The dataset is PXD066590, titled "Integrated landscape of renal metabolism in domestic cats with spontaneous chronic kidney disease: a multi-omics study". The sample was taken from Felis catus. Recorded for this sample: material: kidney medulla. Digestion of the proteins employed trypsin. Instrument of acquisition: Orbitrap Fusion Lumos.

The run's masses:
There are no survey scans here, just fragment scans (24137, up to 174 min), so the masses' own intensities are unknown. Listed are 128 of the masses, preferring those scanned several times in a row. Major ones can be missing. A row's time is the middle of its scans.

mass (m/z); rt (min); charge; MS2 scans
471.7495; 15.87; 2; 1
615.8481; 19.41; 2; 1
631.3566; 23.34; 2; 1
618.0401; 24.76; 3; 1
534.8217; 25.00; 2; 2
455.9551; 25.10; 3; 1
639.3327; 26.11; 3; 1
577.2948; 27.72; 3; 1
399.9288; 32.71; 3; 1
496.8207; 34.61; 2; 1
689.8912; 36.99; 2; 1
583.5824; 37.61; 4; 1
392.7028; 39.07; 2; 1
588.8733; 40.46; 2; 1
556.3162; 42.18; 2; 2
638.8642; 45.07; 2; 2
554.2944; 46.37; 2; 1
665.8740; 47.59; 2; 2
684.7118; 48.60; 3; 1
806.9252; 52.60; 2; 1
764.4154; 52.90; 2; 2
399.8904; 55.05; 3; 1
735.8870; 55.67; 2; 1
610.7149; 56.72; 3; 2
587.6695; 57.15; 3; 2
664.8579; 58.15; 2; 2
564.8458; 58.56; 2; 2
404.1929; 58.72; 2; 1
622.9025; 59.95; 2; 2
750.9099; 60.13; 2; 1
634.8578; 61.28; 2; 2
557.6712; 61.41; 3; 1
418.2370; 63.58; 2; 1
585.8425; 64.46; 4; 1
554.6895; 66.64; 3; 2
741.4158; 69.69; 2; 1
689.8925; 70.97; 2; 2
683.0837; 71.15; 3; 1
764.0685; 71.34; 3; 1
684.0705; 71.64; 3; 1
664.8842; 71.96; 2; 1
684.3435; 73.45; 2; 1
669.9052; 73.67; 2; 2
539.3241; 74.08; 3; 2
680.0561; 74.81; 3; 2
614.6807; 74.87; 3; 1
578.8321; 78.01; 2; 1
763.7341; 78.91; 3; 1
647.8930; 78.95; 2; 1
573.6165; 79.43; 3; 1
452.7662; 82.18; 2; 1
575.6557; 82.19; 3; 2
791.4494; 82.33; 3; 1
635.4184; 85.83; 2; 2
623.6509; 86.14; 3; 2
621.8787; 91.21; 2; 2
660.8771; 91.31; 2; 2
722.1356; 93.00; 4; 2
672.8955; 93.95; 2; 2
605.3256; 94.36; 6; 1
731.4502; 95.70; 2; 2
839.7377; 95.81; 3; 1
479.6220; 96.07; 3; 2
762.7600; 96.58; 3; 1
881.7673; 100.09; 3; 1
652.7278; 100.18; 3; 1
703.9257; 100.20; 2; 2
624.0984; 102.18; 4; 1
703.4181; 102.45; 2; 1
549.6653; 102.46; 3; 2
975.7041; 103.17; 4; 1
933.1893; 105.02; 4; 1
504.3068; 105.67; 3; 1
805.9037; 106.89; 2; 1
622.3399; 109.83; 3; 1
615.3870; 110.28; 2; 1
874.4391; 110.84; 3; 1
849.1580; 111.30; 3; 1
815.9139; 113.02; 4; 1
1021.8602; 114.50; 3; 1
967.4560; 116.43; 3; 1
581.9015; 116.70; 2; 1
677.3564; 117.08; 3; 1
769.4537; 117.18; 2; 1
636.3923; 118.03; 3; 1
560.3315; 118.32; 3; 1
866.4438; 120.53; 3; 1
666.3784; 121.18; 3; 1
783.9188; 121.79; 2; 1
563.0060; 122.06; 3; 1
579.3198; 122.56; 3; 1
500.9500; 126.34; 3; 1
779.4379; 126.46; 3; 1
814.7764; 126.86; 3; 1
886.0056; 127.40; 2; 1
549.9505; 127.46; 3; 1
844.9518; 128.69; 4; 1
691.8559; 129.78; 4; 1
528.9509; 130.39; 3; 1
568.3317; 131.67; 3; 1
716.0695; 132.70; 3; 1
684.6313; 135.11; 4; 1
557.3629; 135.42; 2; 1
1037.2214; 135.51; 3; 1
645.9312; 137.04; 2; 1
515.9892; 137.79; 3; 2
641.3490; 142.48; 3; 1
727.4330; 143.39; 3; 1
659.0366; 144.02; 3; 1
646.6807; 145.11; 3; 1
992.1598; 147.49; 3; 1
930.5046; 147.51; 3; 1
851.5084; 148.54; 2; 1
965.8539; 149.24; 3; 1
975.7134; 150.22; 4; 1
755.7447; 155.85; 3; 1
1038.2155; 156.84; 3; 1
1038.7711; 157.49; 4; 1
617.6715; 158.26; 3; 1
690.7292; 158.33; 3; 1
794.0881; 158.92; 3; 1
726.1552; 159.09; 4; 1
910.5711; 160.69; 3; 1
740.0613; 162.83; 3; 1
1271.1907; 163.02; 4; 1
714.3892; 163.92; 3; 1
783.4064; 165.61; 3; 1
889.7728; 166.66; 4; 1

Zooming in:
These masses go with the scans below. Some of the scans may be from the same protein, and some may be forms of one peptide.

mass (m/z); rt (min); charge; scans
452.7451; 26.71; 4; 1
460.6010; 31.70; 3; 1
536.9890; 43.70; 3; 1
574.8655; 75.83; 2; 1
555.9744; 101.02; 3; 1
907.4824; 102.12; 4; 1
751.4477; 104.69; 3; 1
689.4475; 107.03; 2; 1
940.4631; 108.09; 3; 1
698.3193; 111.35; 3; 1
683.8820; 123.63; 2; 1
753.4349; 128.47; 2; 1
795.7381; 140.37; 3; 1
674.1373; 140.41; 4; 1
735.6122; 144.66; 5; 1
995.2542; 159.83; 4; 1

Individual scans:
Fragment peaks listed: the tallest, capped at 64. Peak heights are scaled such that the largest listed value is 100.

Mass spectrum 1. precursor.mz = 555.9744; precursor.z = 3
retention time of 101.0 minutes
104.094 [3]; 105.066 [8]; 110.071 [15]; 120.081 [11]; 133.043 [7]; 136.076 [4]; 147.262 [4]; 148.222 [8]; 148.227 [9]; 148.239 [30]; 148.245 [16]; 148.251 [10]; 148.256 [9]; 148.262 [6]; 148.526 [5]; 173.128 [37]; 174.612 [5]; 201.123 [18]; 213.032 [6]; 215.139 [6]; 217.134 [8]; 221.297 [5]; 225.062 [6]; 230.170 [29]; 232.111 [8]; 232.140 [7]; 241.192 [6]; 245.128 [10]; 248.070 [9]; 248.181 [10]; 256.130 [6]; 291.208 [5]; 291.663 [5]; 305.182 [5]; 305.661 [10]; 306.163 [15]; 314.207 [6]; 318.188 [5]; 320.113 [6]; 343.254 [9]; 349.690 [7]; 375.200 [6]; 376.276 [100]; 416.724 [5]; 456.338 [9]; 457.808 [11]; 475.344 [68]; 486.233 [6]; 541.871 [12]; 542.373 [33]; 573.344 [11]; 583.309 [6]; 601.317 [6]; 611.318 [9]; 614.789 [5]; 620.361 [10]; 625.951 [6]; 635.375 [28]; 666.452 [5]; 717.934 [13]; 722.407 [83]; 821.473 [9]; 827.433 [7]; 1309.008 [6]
Assignment: TVLETGPFVSC(cam)VK(tmt)
Match confidence: high
Other contenders: n/a
Source protein: Serotransferrin (TF, A0ABI7XZV6)
Annotated peaks: 120.081 is imm F, 133.043 is imm C(cam), 173.128 is a2, 201.123 is b2, 217.134 is int(PF-CO), 230.170 is whole tag, 245.128 is int(PF), 248.070 is int(SC(cam)), 256.130 is int(TGP), 314.207 is b3, 318.188 is y3 2+, 376.276 is y1, 475.344 is y2, 583.309 is b6-H2O, 601.317 is b6, 635.375 is y3, 722.407 is y4, 821.473 is y5, 827.433 is b8-H2O

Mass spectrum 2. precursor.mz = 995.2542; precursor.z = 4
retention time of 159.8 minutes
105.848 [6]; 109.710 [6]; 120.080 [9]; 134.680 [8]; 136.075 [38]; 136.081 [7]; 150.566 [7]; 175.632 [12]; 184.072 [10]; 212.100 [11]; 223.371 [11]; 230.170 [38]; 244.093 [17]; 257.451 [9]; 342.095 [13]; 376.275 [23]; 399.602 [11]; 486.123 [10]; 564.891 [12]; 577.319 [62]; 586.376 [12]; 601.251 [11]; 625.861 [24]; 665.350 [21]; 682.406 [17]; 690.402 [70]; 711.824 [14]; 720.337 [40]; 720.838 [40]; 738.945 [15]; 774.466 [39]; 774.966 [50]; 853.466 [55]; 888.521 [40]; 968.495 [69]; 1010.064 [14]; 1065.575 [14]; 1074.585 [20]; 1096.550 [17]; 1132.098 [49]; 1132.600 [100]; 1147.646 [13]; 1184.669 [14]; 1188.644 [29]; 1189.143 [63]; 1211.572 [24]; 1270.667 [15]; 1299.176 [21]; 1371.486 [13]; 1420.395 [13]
Assignment: (tmt)-AFELYDQDGNGYIDENELDALLK(tmt)DLC(cam)EK(tmt)
Match confidence: high
Other contenders: n/a
Source protein: Calbindin (CALB1, A0ABI7YN78)
Annotated peaks: 120.080 is imm F, 136.075 is imm Y, 230.170 is whole tag, 244.093 is int(DQ), 376.275 is y1, 577.319 is b3, 586.376 is int(LK(tmt)D), 625.861 is y6 2+, 665.350 is y3, 682.406 is y7 2+, 690.402 is b4, 738.945 is y8 2+, 774.466 is y9 2+, 774.966 is y9 2+ iso1, 853.466 is b5, 888.521 is y11 2+, 968.495 is b6, 1010.064 is y13 2+, 1065.575 is y14-H2O 2+, 1074.585 is y14 2+, 1096.550 is b7, 1132.098 is y15 2+, 1132.600 is y15 2+ iso1, 1188.644 is y16 2+, 1189.143 is y16 2+ iso1, 1211.572 is b8

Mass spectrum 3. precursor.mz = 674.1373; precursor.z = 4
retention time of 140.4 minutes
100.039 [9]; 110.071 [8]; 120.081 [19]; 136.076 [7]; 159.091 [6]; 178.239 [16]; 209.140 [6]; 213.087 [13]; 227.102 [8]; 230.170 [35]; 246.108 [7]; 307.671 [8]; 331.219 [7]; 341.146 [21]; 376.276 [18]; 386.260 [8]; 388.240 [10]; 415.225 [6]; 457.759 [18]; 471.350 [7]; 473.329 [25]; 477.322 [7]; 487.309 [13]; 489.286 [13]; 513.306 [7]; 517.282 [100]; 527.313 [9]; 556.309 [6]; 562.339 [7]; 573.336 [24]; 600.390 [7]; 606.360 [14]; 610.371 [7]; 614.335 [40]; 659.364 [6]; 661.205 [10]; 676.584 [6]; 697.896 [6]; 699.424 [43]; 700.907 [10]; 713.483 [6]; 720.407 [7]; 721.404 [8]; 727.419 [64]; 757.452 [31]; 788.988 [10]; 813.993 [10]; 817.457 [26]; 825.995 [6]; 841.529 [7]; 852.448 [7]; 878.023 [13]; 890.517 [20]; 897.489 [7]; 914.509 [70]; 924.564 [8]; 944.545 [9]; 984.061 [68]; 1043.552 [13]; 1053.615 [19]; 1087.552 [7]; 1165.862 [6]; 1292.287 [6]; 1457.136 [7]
Assignment: (tmt)-TGEPIPDQLLK(tmt)EPPFPLSTR
Match confidence: high
Other contenders: n/a
Source protein: 3-hydroxyanthranilate 3,4-dioxygenase (HAAO, A0ABI7XLV2)
Annotated peaks: 120.081 is imm F, 213.087 is int(PD), 227.102 is int(EP), 230.170 is whole tag, 331.219 is b1, 341.146 is int(PDQ), 388.240 is b2, 457.759 is y8 2+, 471.350 is int(LK(tmt)), 487.309 is int(K(tmt)E), 489.286 is a3, 517.282 is b3, 556.309 is y5-NH3, 573.336 is y5, 600.390 is int(LK(tmt)E), 614.335 is b4, 699.424 is a5, 700.907 is y10 2+, 720.407 is y6, 727.419 is b5, 757.452 is y11 2+, 813.993 is y12 2+, 817.457 is y7, 825.995 is b11 2+, 878.023 is y13 2+, 890.517 is b12 2+, 897.489 is y8-NH3, 914.509 is y8, 984.061 is y15 2+, 1043.552 is y9

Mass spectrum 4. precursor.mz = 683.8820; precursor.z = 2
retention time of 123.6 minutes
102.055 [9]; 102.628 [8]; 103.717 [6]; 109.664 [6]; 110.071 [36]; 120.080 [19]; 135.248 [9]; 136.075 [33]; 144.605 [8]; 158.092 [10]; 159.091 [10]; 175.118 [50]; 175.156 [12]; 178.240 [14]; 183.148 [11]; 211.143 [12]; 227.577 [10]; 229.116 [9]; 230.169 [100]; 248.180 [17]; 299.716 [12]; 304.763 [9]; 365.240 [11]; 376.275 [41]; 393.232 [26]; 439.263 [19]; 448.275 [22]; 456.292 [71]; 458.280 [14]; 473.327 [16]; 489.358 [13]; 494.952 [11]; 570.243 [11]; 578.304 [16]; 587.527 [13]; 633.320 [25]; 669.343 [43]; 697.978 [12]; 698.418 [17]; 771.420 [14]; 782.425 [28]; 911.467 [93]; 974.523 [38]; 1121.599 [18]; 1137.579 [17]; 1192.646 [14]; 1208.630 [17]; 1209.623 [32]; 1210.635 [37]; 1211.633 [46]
Assignment: (tmt)-YFELEPLAR
Match confidence: high
Other contenders: n/a
Source protein: ARF like GTPase 15 (ARL15, A0ABI7XPP4)
Annotated peaks: 102.055 is imm E, 120.080 is imm F, 136.075 is imm Y, 158.092 is y1-NH3, 175.118 is y1, 183.148 is int(PL-CO), 211.143 is int(PL), 230.169 is whole tag, 365.240 is a1, 393.232 is b1, 439.263 is y4-NH3, 456.292 is y4, 669.343 is b3, 698.418 is y6, 782.425 is b4, 911.467 is b5, 974.523 is y8, 1121.599 is b7, 1192.646 is b8

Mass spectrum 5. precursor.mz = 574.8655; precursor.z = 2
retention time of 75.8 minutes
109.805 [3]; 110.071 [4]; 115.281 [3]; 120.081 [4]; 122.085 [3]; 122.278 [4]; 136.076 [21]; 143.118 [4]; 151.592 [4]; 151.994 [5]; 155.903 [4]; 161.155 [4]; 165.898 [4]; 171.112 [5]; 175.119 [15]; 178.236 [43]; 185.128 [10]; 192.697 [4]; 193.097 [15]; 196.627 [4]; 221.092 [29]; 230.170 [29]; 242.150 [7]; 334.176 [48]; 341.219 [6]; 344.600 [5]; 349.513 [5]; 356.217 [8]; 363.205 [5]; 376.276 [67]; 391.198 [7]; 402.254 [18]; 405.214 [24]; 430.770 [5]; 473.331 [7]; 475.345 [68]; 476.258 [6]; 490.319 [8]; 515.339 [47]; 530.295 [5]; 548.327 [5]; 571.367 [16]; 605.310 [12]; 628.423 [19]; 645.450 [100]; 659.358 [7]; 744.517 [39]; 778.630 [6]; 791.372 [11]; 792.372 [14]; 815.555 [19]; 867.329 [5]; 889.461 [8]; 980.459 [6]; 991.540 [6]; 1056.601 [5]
Assignment: GYLAVAVVK(tmt)
Match confidence: high
Other contenders: n/a
Source protein: Serotransferrin (TF, A0ABI7XZV6)
Annotated peaks: 136.076 is imm Y, 143.118 is int(AV-CO), 171.112 is int(AV), 185.128 is int(LA), 193.097 is a2, 221.092 is b2, 230.170 is whole tag, 242.150 is int(AVA), 334.176 is b3, 341.219 is int(AVAV), 376.276 is y1, 405.214 is b4, 475.345 is y2, 628.423 is y4-NH3, 645.450 is y4, 744.517 is y5, 815.555 is y6

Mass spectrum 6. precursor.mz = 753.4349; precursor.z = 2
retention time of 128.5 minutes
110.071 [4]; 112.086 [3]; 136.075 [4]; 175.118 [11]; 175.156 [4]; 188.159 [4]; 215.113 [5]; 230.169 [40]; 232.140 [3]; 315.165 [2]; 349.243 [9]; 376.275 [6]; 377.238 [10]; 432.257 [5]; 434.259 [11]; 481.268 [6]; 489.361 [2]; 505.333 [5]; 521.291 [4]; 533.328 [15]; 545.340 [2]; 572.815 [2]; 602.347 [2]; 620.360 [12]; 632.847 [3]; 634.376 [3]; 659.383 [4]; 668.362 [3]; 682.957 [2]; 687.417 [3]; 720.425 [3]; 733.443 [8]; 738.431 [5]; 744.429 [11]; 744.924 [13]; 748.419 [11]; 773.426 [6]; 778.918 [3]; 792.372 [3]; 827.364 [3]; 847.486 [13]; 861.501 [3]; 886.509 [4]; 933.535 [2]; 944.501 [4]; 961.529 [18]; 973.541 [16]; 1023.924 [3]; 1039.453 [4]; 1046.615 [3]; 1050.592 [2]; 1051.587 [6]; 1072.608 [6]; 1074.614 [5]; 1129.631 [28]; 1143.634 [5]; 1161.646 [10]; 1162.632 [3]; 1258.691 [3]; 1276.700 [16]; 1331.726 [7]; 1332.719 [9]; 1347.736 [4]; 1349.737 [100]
Assignment: (tmt)-FGVSLNNLSIGR
Match confidence: high
Other contenders: n/a
Source protein: Acyl-coenzyme A oxidase (ACOX3, A0ABI7Z2U2)
Annotated peaks: 112.086 is imm R-NH3, 175.118 is y1, 215.113 is y2-NH3, 230.169 is whole tag, 232.140 is y2, 315.165 is int(SLN), 349.243 is a1, 377.238 is b1, 432.257 is y4, 434.259 is b2, 505.333 is a3, 533.328 is b3, 545.340 is y5, 602.347 is b4-H2O, 620.360 is b4, 659.383 is y6, 733.443 is b5, 744.429 is parent-H2O 2+, 744.924 is parent-NH3 2+, 773.426 is y7, 847.486 is b6, 886.509 is y8, 933.535 is a7, 944.501 is b7-NH3, 961.529 is b7, 973.541 is y9, 1046.615 is a8, 1072.608 is y10, 1074.614 is b8, 1129.631 is y11, 1143.634 is b9-H2O, 1161.646 is b9

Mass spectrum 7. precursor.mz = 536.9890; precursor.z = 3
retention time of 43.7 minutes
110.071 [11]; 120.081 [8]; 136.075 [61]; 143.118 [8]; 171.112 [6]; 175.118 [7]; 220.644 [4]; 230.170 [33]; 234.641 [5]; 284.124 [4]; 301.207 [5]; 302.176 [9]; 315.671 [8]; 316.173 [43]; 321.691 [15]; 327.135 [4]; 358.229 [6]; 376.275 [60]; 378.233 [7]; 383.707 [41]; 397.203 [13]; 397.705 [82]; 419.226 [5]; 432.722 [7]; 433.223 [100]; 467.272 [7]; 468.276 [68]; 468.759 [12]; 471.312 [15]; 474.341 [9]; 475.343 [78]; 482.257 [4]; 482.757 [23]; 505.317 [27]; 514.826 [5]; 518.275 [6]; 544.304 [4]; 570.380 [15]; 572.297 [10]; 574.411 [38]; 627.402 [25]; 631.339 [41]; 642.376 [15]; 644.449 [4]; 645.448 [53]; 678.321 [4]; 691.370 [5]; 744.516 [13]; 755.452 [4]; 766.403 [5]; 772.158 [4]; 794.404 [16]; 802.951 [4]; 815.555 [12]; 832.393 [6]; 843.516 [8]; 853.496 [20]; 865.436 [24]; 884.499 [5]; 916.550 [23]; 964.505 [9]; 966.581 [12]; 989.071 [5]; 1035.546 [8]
Assignment: (tmt)-THYYAVAVVK(tmt)
Match confidence: high
Other contenders: n/a
Source protein: Serotransferrin (TF, A0ABI7XZV6)
Annotated peaks: 110.071 is imm H, 136.075 is imm Y, 143.118 is int(AV-CO), 171.112 is int(AV), 230.170 is whole tag, 234.641 is b2 2+, 316.173 is b3 2+, 327.135 is int(YY), 376.275 is y1, 397.705 is b4 2+, 433.223 is b5 2+, 468.276 is b2, 475.343 is y2, 482.757 is b6 2+, 518.275 is b7 2+, 574.411 is y3, 631.339 is b3, 645.448 is y4, 744.516 is y5, 766.403 is a4, 794.404 is b4, 815.555 is y6, 865.436 is b5, 964.505 is b6, 1035.546 is b7
Likely interfering peptide: (tmt)-AGLVGPELHEK(tmt) (3+, m/z 536.66): 358.229 is b2, 471.312 is b3, 505.317 is y2, 570.380 is b4, 627.402 is b5, 642.376 is y3, 853.496 is b7, 884.499 is y5, 966.581 is b8

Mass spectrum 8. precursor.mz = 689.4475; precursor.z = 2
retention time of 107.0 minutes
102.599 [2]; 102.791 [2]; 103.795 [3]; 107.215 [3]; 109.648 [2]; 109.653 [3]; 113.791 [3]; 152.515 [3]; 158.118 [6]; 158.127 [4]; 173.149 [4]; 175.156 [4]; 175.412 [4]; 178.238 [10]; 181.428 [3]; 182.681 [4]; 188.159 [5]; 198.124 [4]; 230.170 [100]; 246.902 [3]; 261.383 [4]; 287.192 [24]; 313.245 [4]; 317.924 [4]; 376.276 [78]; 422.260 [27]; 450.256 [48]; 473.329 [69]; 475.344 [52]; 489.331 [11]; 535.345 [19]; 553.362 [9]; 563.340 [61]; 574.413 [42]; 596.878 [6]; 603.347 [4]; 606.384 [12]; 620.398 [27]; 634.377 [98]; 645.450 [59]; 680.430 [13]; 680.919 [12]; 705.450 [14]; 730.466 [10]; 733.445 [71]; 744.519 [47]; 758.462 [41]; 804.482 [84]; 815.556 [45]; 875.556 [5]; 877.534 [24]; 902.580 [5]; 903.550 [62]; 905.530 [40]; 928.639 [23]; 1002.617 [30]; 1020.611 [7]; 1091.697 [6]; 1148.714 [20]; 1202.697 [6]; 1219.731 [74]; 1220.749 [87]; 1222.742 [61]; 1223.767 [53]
Compared with scan 5, the neutral mass is about 229.16 Da heavier. The peaks in common include that scan's y1, y2, y4, y5 and y6. Shifted by that mass: scan 5's b2 to 450.256, b3 to 563.340, b4 to 634.377.
Assignment: (tmt)-GYLAVAVVK(tmt)
Match confidence: high
Other contenders: n/a
Source protein: Serotransferrin (TF, A0ABI7XZV6)
Annotated peaks: 230.170 is whole tag, 287.192 is b1, 376.276 is y1, 422.260 is a2, 450.256 is b2, 475.344 is y2, 535.345 is a3, 563.340 is b3, 574.413 is y3, 606.384 is a4, 634.377 is b4, 645.450 is y4, 705.450 is a5, 733.445 is b5, 744.519 is y5, 804.482 is b6, 815.556 is y6, 875.556 is a7, 903.550 is b7, 928.639 is y7, 1002.617 is b8, 1091.697 is y8

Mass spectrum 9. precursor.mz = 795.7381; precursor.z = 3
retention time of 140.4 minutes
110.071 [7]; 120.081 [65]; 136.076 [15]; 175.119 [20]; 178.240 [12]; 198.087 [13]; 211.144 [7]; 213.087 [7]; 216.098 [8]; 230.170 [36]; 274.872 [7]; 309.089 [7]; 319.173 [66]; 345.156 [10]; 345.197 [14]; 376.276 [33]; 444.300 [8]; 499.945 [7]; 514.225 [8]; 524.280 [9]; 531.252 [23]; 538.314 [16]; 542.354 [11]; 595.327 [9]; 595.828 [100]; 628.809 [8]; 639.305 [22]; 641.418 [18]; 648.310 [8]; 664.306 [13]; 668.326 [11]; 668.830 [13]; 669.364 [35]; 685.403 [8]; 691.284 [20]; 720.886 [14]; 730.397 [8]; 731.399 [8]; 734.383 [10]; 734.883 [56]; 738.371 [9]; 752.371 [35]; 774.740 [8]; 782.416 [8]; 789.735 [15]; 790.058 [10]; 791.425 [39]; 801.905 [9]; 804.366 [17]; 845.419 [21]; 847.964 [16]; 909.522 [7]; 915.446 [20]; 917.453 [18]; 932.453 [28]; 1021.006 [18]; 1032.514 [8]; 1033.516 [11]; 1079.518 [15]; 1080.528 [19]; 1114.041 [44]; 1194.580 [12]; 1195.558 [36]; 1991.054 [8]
Assignment: (tmt)-DLK(tmt)MEDFMLLC(cam)PDGSR
Match confidence: high
Other contenders: n/a
Source protein: Serotransferrin (TF, A0ABI7XZV6)
Annotated peaks: 120.081 is imm F, 175.119 is y1, 213.087 is int(PD), 230.170 is whole tag, 319.173 is y3, 345.197 is b1, 514.225 is y5-NH3, 531.252 is y5, 538.314 is b5 2+, 595.828 is b6 2+, 669.364 is b7 2+, 691.284 is y6, 734.883 is b8 2+, 782.416 is b9-H2O 2+, 789.735 is parent-H2O 3+, 790.058 is parent-NH3 3+, 791.425 is b9 2+, 804.366 is y7, 847.964 is b10 2+, 917.453 is y8, 1021.006 is y15 2+, 1195.558 is y10

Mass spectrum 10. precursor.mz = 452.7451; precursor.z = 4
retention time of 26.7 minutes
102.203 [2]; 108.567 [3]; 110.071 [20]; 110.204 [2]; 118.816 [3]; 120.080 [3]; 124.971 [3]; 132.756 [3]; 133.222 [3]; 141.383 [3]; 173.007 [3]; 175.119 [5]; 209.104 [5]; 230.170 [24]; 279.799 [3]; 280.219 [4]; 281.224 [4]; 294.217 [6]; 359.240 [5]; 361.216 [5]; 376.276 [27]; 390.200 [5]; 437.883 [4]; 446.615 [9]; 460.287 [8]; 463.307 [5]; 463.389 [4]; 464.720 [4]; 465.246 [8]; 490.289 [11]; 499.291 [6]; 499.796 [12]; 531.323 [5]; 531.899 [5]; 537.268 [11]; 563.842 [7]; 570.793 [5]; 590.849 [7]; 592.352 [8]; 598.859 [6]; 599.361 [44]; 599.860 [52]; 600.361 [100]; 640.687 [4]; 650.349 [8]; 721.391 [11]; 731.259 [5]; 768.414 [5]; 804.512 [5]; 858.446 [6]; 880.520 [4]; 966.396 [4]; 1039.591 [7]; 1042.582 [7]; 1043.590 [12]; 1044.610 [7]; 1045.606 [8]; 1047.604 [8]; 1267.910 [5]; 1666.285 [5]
Assignment: (tmt)-C(cam)FLAHAPNHAVVSR
Match confidence: high
Other contenders: n/a
Source protein: Serotransferrin (TF, A0ABI7XZV6)
Annotated peaks: 110.071 is imm H, 120.080 is imm F, 175.119 is y1, 230.170 is whole tag, 361.216 is y3, 390.200 is b1, 460.287 is y4, 465.246 is b6 2+, 531.323 is y5, 537.268 is b2, 570.793 is b8 2+, 650.349 is b3, 721.391 is b4, 858.446 is b5

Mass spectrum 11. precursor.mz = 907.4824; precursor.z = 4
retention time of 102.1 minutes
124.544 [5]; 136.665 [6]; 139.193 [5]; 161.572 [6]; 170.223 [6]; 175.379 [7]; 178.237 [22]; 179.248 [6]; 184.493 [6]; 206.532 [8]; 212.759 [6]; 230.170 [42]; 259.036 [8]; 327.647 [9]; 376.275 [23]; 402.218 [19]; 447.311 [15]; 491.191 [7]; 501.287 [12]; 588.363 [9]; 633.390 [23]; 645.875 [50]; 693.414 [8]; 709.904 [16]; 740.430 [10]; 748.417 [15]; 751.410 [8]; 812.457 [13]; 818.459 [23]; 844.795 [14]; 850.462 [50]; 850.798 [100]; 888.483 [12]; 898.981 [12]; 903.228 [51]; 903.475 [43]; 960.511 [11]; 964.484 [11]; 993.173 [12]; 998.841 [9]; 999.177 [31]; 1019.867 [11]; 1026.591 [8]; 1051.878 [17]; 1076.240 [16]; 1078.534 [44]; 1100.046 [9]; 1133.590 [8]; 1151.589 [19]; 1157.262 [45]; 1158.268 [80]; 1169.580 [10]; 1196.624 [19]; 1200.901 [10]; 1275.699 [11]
Assignment: (tmt)-GDVAFVK(tmt)DQTVK(tmt)ENTGGN(deam)NSEDWAK(tmt)
Match confidence: low
Other contenders: (tmt)-GDVAFVK(tmt)DQTVK(tmt)EN(deam)TGGNNSEDWAK(tmt), very low; (tmt)-GDVAFVK(tmt)DQTVK(tmt)ENTGGNN(deam)SEDWAK(tmt), very low
Too few site-determining ions to place the modification firmly.
Source protein: Serotransferrin (TF, A0ABI7XZV6)
Annotated peaks (first sequence): 230.170 is whole tag, 376.275 is y1, 402.218 is b2, 447.311 is y2, 501.287 is b3, 588.363 is b7 2+, 633.390 is y3, 645.875 is b8 2+, 709.904 is b9 2+, 740.430 is b14 3+, 748.417 is y4, 818.459 is b6, 850.462 is b18 3+, 850.798 is b18 3+ iso1, 888.483 is b19 3+, 903.228 is parent-NH3 4+, 903.475 is parent-NH3 4+ iso1, 960.511 is b21 3+, 964.484 is y6, 998.841 is b22 3+, 1078.534 is y7

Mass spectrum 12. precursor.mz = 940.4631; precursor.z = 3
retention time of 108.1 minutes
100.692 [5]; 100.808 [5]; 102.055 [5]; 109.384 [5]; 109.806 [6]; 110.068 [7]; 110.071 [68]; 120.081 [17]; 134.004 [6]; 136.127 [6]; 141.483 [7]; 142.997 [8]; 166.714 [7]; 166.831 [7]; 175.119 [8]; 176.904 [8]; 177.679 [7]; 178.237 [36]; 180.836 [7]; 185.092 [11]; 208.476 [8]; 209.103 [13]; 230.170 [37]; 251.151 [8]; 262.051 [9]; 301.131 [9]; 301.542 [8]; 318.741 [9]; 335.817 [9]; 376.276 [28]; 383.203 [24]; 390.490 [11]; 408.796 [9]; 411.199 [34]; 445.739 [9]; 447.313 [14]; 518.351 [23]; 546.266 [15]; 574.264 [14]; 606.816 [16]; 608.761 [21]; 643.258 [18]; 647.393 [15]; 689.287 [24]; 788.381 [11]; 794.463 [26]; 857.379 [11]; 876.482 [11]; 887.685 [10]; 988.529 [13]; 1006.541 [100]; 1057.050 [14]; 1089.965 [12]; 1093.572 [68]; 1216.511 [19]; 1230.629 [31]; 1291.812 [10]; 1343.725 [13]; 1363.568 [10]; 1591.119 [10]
Assignment: TTAHYDPATEEFILHSPDFEAAK(tmt)
Match confidence: high
Other contenders: n/a
Source protein: Acyl-coenzyme A oxidase (ACOX3, A0ABI7Z2U2)
Annotated peaks: 102.055 is imm E, 110.071 is imm H, 120.081 is imm F, 185.092 is b2-H2O, 209.103 is int(AH), 230.170 is whole tag, 251.151 is int(LH), 301.131 is int(HY), 376.276 is y1, 383.203 is a4, 411.199 is b4, 447.313 is y2, 518.351 is y3, 546.266 is a5, 574.264 is b5, 606.816 is y9-H2O 2+, 608.761 is b11 2+, 647.393 is y4, 689.287 is b6, 794.463 is y5, 857.379 is b8, 988.529 is y7-H2O, 1006.541 is y7, 1057.050 is y17-H2O 2+, 1093.572 is y8, 1216.511 is b11, 1230.629 is y9, 1343.725 is y10, 1363.568 is b12

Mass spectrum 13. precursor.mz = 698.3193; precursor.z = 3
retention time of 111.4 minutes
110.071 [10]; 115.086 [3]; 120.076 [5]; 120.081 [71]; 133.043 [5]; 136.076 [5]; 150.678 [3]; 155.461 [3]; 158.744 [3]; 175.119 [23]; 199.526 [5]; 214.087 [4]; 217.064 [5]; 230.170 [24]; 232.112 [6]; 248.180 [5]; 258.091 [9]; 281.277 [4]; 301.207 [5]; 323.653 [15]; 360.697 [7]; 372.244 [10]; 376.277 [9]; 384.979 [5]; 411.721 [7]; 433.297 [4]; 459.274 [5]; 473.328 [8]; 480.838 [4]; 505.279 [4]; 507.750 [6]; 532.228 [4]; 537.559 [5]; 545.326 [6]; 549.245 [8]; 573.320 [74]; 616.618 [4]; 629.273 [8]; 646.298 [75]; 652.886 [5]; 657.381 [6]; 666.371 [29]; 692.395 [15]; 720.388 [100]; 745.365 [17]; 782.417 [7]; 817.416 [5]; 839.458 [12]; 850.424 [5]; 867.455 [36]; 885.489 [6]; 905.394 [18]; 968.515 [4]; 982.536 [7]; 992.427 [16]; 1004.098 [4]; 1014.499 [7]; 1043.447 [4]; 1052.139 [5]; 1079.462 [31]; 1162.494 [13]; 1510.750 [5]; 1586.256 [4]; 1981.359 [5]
Assignment: (tmt)-AASNFFM(ox)SSC(cam)VPC(cam)VDR
Match confidence: high
Other contenders: n/a
Source protein: Serotransferrin (TF, A0ABI7XZV6)
Annotated peaks: 120.081 is imm F, 133.043 is imm C(cam), 175.119 is y1, 230.170 is whole tag, 258.091 is int(PC(cam)), 301.207 is b1, 323.653 is y5 2+, 372.244 is b2, 459.274 is b3, 545.326 is a4, 549.245 is y4, 573.320 is b4, 629.273 is y5-NH3, 646.298 is y5, 692.395 is a5, 720.388 is b5, 745.365 is y6, 839.458 is a6, 850.424 is b6-NH3, 867.455 is b6, 905.394 is y7, 992.427 is y8, 1014.499 is b7, 1079.462 is y9, 1162.494 is y10-CH4SO

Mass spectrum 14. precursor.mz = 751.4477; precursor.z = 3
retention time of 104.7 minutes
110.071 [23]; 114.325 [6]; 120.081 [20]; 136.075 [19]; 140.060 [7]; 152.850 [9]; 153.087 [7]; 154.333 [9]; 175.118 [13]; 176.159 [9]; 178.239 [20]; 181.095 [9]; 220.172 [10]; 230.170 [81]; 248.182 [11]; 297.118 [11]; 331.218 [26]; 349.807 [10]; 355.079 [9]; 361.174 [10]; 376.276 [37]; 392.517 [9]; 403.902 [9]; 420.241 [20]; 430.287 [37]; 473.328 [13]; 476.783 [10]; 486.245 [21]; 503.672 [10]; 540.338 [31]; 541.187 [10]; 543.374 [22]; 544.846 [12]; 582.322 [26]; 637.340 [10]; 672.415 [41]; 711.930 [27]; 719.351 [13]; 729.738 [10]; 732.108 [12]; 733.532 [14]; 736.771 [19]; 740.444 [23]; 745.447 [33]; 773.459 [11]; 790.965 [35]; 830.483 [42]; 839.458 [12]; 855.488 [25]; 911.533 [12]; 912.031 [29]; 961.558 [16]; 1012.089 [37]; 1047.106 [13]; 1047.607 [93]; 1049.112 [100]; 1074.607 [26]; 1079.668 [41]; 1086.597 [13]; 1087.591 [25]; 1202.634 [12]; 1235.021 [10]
Assignment: (tmt)-TVLETGPFVSC(cam)VK(tmt)K(tmt)
Match confidence: high
Other contenders: n/a
Source protein: Serotransferrin (TF, A0ABI7XZV6)
Annotated peaks: 120.081 is imm F, 230.170 is whole tag, 331.218 is b1, 376.276 is y1, 430.287 is b2, 540.338 is y5 2+, 543.374 is b3, 672.415 is b4, 711.930 is y8 2+, 733.532 is y2, 740.444 is y9 2+, 745.447 is parent-H2O 3+, 773.459 is b5, 790.965 is y10 2+, 830.483 is b6, 855.488 is y11 2+, 912.031 is y12 2+, 961.558 is y13 2+, 1074.607 is b8, 1079.668 is y5

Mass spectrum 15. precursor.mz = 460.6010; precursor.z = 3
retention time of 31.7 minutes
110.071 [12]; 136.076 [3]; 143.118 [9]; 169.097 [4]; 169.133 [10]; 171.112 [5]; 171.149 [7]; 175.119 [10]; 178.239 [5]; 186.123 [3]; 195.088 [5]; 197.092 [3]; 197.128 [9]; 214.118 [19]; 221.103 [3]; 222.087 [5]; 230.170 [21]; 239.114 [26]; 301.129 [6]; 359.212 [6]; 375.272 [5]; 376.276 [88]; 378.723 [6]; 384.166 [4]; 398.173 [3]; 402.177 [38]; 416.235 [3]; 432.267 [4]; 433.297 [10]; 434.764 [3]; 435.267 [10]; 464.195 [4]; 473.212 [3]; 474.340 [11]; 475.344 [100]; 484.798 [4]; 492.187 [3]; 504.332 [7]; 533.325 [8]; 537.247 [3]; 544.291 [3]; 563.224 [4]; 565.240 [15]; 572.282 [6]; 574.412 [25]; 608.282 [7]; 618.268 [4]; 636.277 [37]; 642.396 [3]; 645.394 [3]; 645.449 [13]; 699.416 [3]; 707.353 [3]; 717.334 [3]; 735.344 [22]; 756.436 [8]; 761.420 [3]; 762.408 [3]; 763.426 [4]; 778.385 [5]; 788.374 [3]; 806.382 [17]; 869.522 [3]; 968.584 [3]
Relative to scan 7, the neutral mass is about 229.16 Da lighter. Shared peaks include scan 7's y1, y2, y3 and y4. Moved by the same mass: that scan's b2 to 239.114, b3 to 402.177, b4 to 565.240, b5 to 636.277, b6 to 735.344.
Assignment: THYYAVAVVK(tmt)
Match confidence: high
Other contenders: n/a
Source protein: Serotransferrin (TF, A0ABI7XZV6)
Annotated peaks: 110.071 is imm H, 136.076 is imm Y, 143.118 is int(AV-CO), 171.112 is int(AV), 221.103 is b2-H2O, 230.170 is whole tag, 239.114 is b2, 301.129 is int(HY), 376.276 is y1, 384.166 is b3-H2O, 398.173 is int(YYA), 402.177 is b3, 464.195 is int(HYY), 475.344 is y2, 537.247 is a4, 565.240 is b4, 574.412 is y3, 608.282 is a5, 618.268 is b5-H2O, 636.277 is b5, 645.449 is y4, 707.353 is a6, 717.334 is b6-H2O, 735.344 is b6, 778.385 is a7, 788.374 is b7-H2O, 806.382 is b7

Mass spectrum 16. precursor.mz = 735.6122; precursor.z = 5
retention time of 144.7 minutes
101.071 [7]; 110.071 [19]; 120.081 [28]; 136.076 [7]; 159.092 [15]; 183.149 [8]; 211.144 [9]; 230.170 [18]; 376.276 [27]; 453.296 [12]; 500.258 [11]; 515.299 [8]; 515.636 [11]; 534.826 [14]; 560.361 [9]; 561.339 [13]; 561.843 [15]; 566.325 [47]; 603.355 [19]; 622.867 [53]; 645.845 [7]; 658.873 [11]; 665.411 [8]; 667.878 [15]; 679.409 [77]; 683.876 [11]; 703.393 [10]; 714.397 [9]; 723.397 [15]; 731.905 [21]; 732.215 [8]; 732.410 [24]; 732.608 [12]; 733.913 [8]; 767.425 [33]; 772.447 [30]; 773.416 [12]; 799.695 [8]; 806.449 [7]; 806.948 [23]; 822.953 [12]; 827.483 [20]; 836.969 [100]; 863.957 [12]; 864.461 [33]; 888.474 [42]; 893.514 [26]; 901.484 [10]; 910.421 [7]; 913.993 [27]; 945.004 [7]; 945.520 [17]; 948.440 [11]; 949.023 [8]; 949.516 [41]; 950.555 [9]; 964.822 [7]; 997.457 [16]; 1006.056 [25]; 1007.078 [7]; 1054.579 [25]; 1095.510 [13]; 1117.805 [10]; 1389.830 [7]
Assignment: (tmt)-SVGGK(tmt)EDLIWELLNQAQEHYGK(tmt)DK(tmt)
Match confidence: high
Other contenders: n/a
Source protein: Serotransferrin (TF, A0ABI7XZV6)
Annotated peaks: 101.071 is imm Q, 110.071 is imm H, 136.076 is imm Y, 159.092 is imm W, 230.170 is whole tag, 376.276 is y1, 453.296 is y4 2+, 534.826 is y5 2+, 566.325 is b7 2+, 603.355 is y6 2+, 622.867 is b8 2+, 658.873 is y7-H2O 2+, 667.878 is y7 2+, 679.409 is b9 2+, 723.397 is y8-NH3 2+, 731.905 is y8 2+, 732.215 is parent-NH3 5+, 732.410 is parent-NH3 5+ iso1, 732.608 is parent-NH3 5+ iso2, 767.425 is y9 2+, 772.447 is b10 2+, 836.969 is b11 2+, 888.474 is y11 2+, 893.514 is b12 2+, 1007.078 is b14 2+

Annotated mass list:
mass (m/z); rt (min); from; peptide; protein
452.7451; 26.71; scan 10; (tmt)-C(cam)FLAHAPNHAVVSR; Serotransferrin (A0ABI7XZV6)
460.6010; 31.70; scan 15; THYYAVAVVK(tmt); Serotransferrin (A0ABI7XZV6)
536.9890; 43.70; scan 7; (tmt)-THYYAVAVVK(tmt); Serotransferrin (A0ABI7XZV6)
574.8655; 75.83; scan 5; GYLAVAVVK(tmt); Serotransferrin (A0ABI7XZV6)
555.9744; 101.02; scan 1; TVLETGPFVSC(cam)VK(tmt); Serotransferrin (A0ABI7XZV6)
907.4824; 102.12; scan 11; (tmt)-GDVAFVK(tmt)DQTVK(tmt)ENTGGN(deam)NSEDWAK(tmt) (site uncertain); Serotransferrin (A0ABI7XZV6)
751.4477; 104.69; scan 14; (tmt)-TVLETGPFVSC(cam)VK(tmt)K(tmt); Serotransferrin (A0ABI7XZV6)
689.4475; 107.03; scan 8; (tmt)-GYLAVAVVK(tmt); Serotransferrin (A0ABI7XZV6)
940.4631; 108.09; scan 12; TTAHYDPATEEFILHSPDFEAAK(tmt); ACOX3
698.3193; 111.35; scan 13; (tmt)-AASNFFM(ox)SSC(cam)VPC(cam)VDR; Serotransferrin (A0ABI7XZV6)
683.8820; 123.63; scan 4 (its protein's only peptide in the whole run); (tmt)-YFELEPLAR; ARL15 (rests on one peptide)
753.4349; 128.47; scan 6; (tmt)-FGVSLNNLSIGR; ACOX3
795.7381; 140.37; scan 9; (tmt)-DLK(tmt)MEDFMLLC(cam)PDGSR; Serotransferrin (A0ABI7XZV6)
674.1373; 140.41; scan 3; (tmt)-TGEPIPDQLLK(tmt)EPPFPLSTR; HAAO
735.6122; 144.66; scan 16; (tmt)-SVGGK(tmt)EDLIWELLNQAQEHYGK(tmt)DK(tmt); Serotransferrin (A0ABI7XZV6)
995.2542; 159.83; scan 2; (tmt)-AFELYDQDGNGYIDENELDALLK(tmt)DLC(cam)EK(tmt); CALB1

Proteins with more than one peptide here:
- Scans 1, 5, 7, 8, 9, 10, 11, 13, 14, 15 and 16: 9 peptides of Serotransferrin (TF, A0ABI7XZV6). These scans cover residues 48-61, 112-121, 168-183, 279-302, 450-458, 557-597 and 606-619 of its 708 residues.
- Scans 6 and 12: 2 peptides of Acyl-coenzyme A oxidase (ACOX3, A0ABI7Z2U2). These scans cover residues 172-194 and 297-308 of its 700 residues.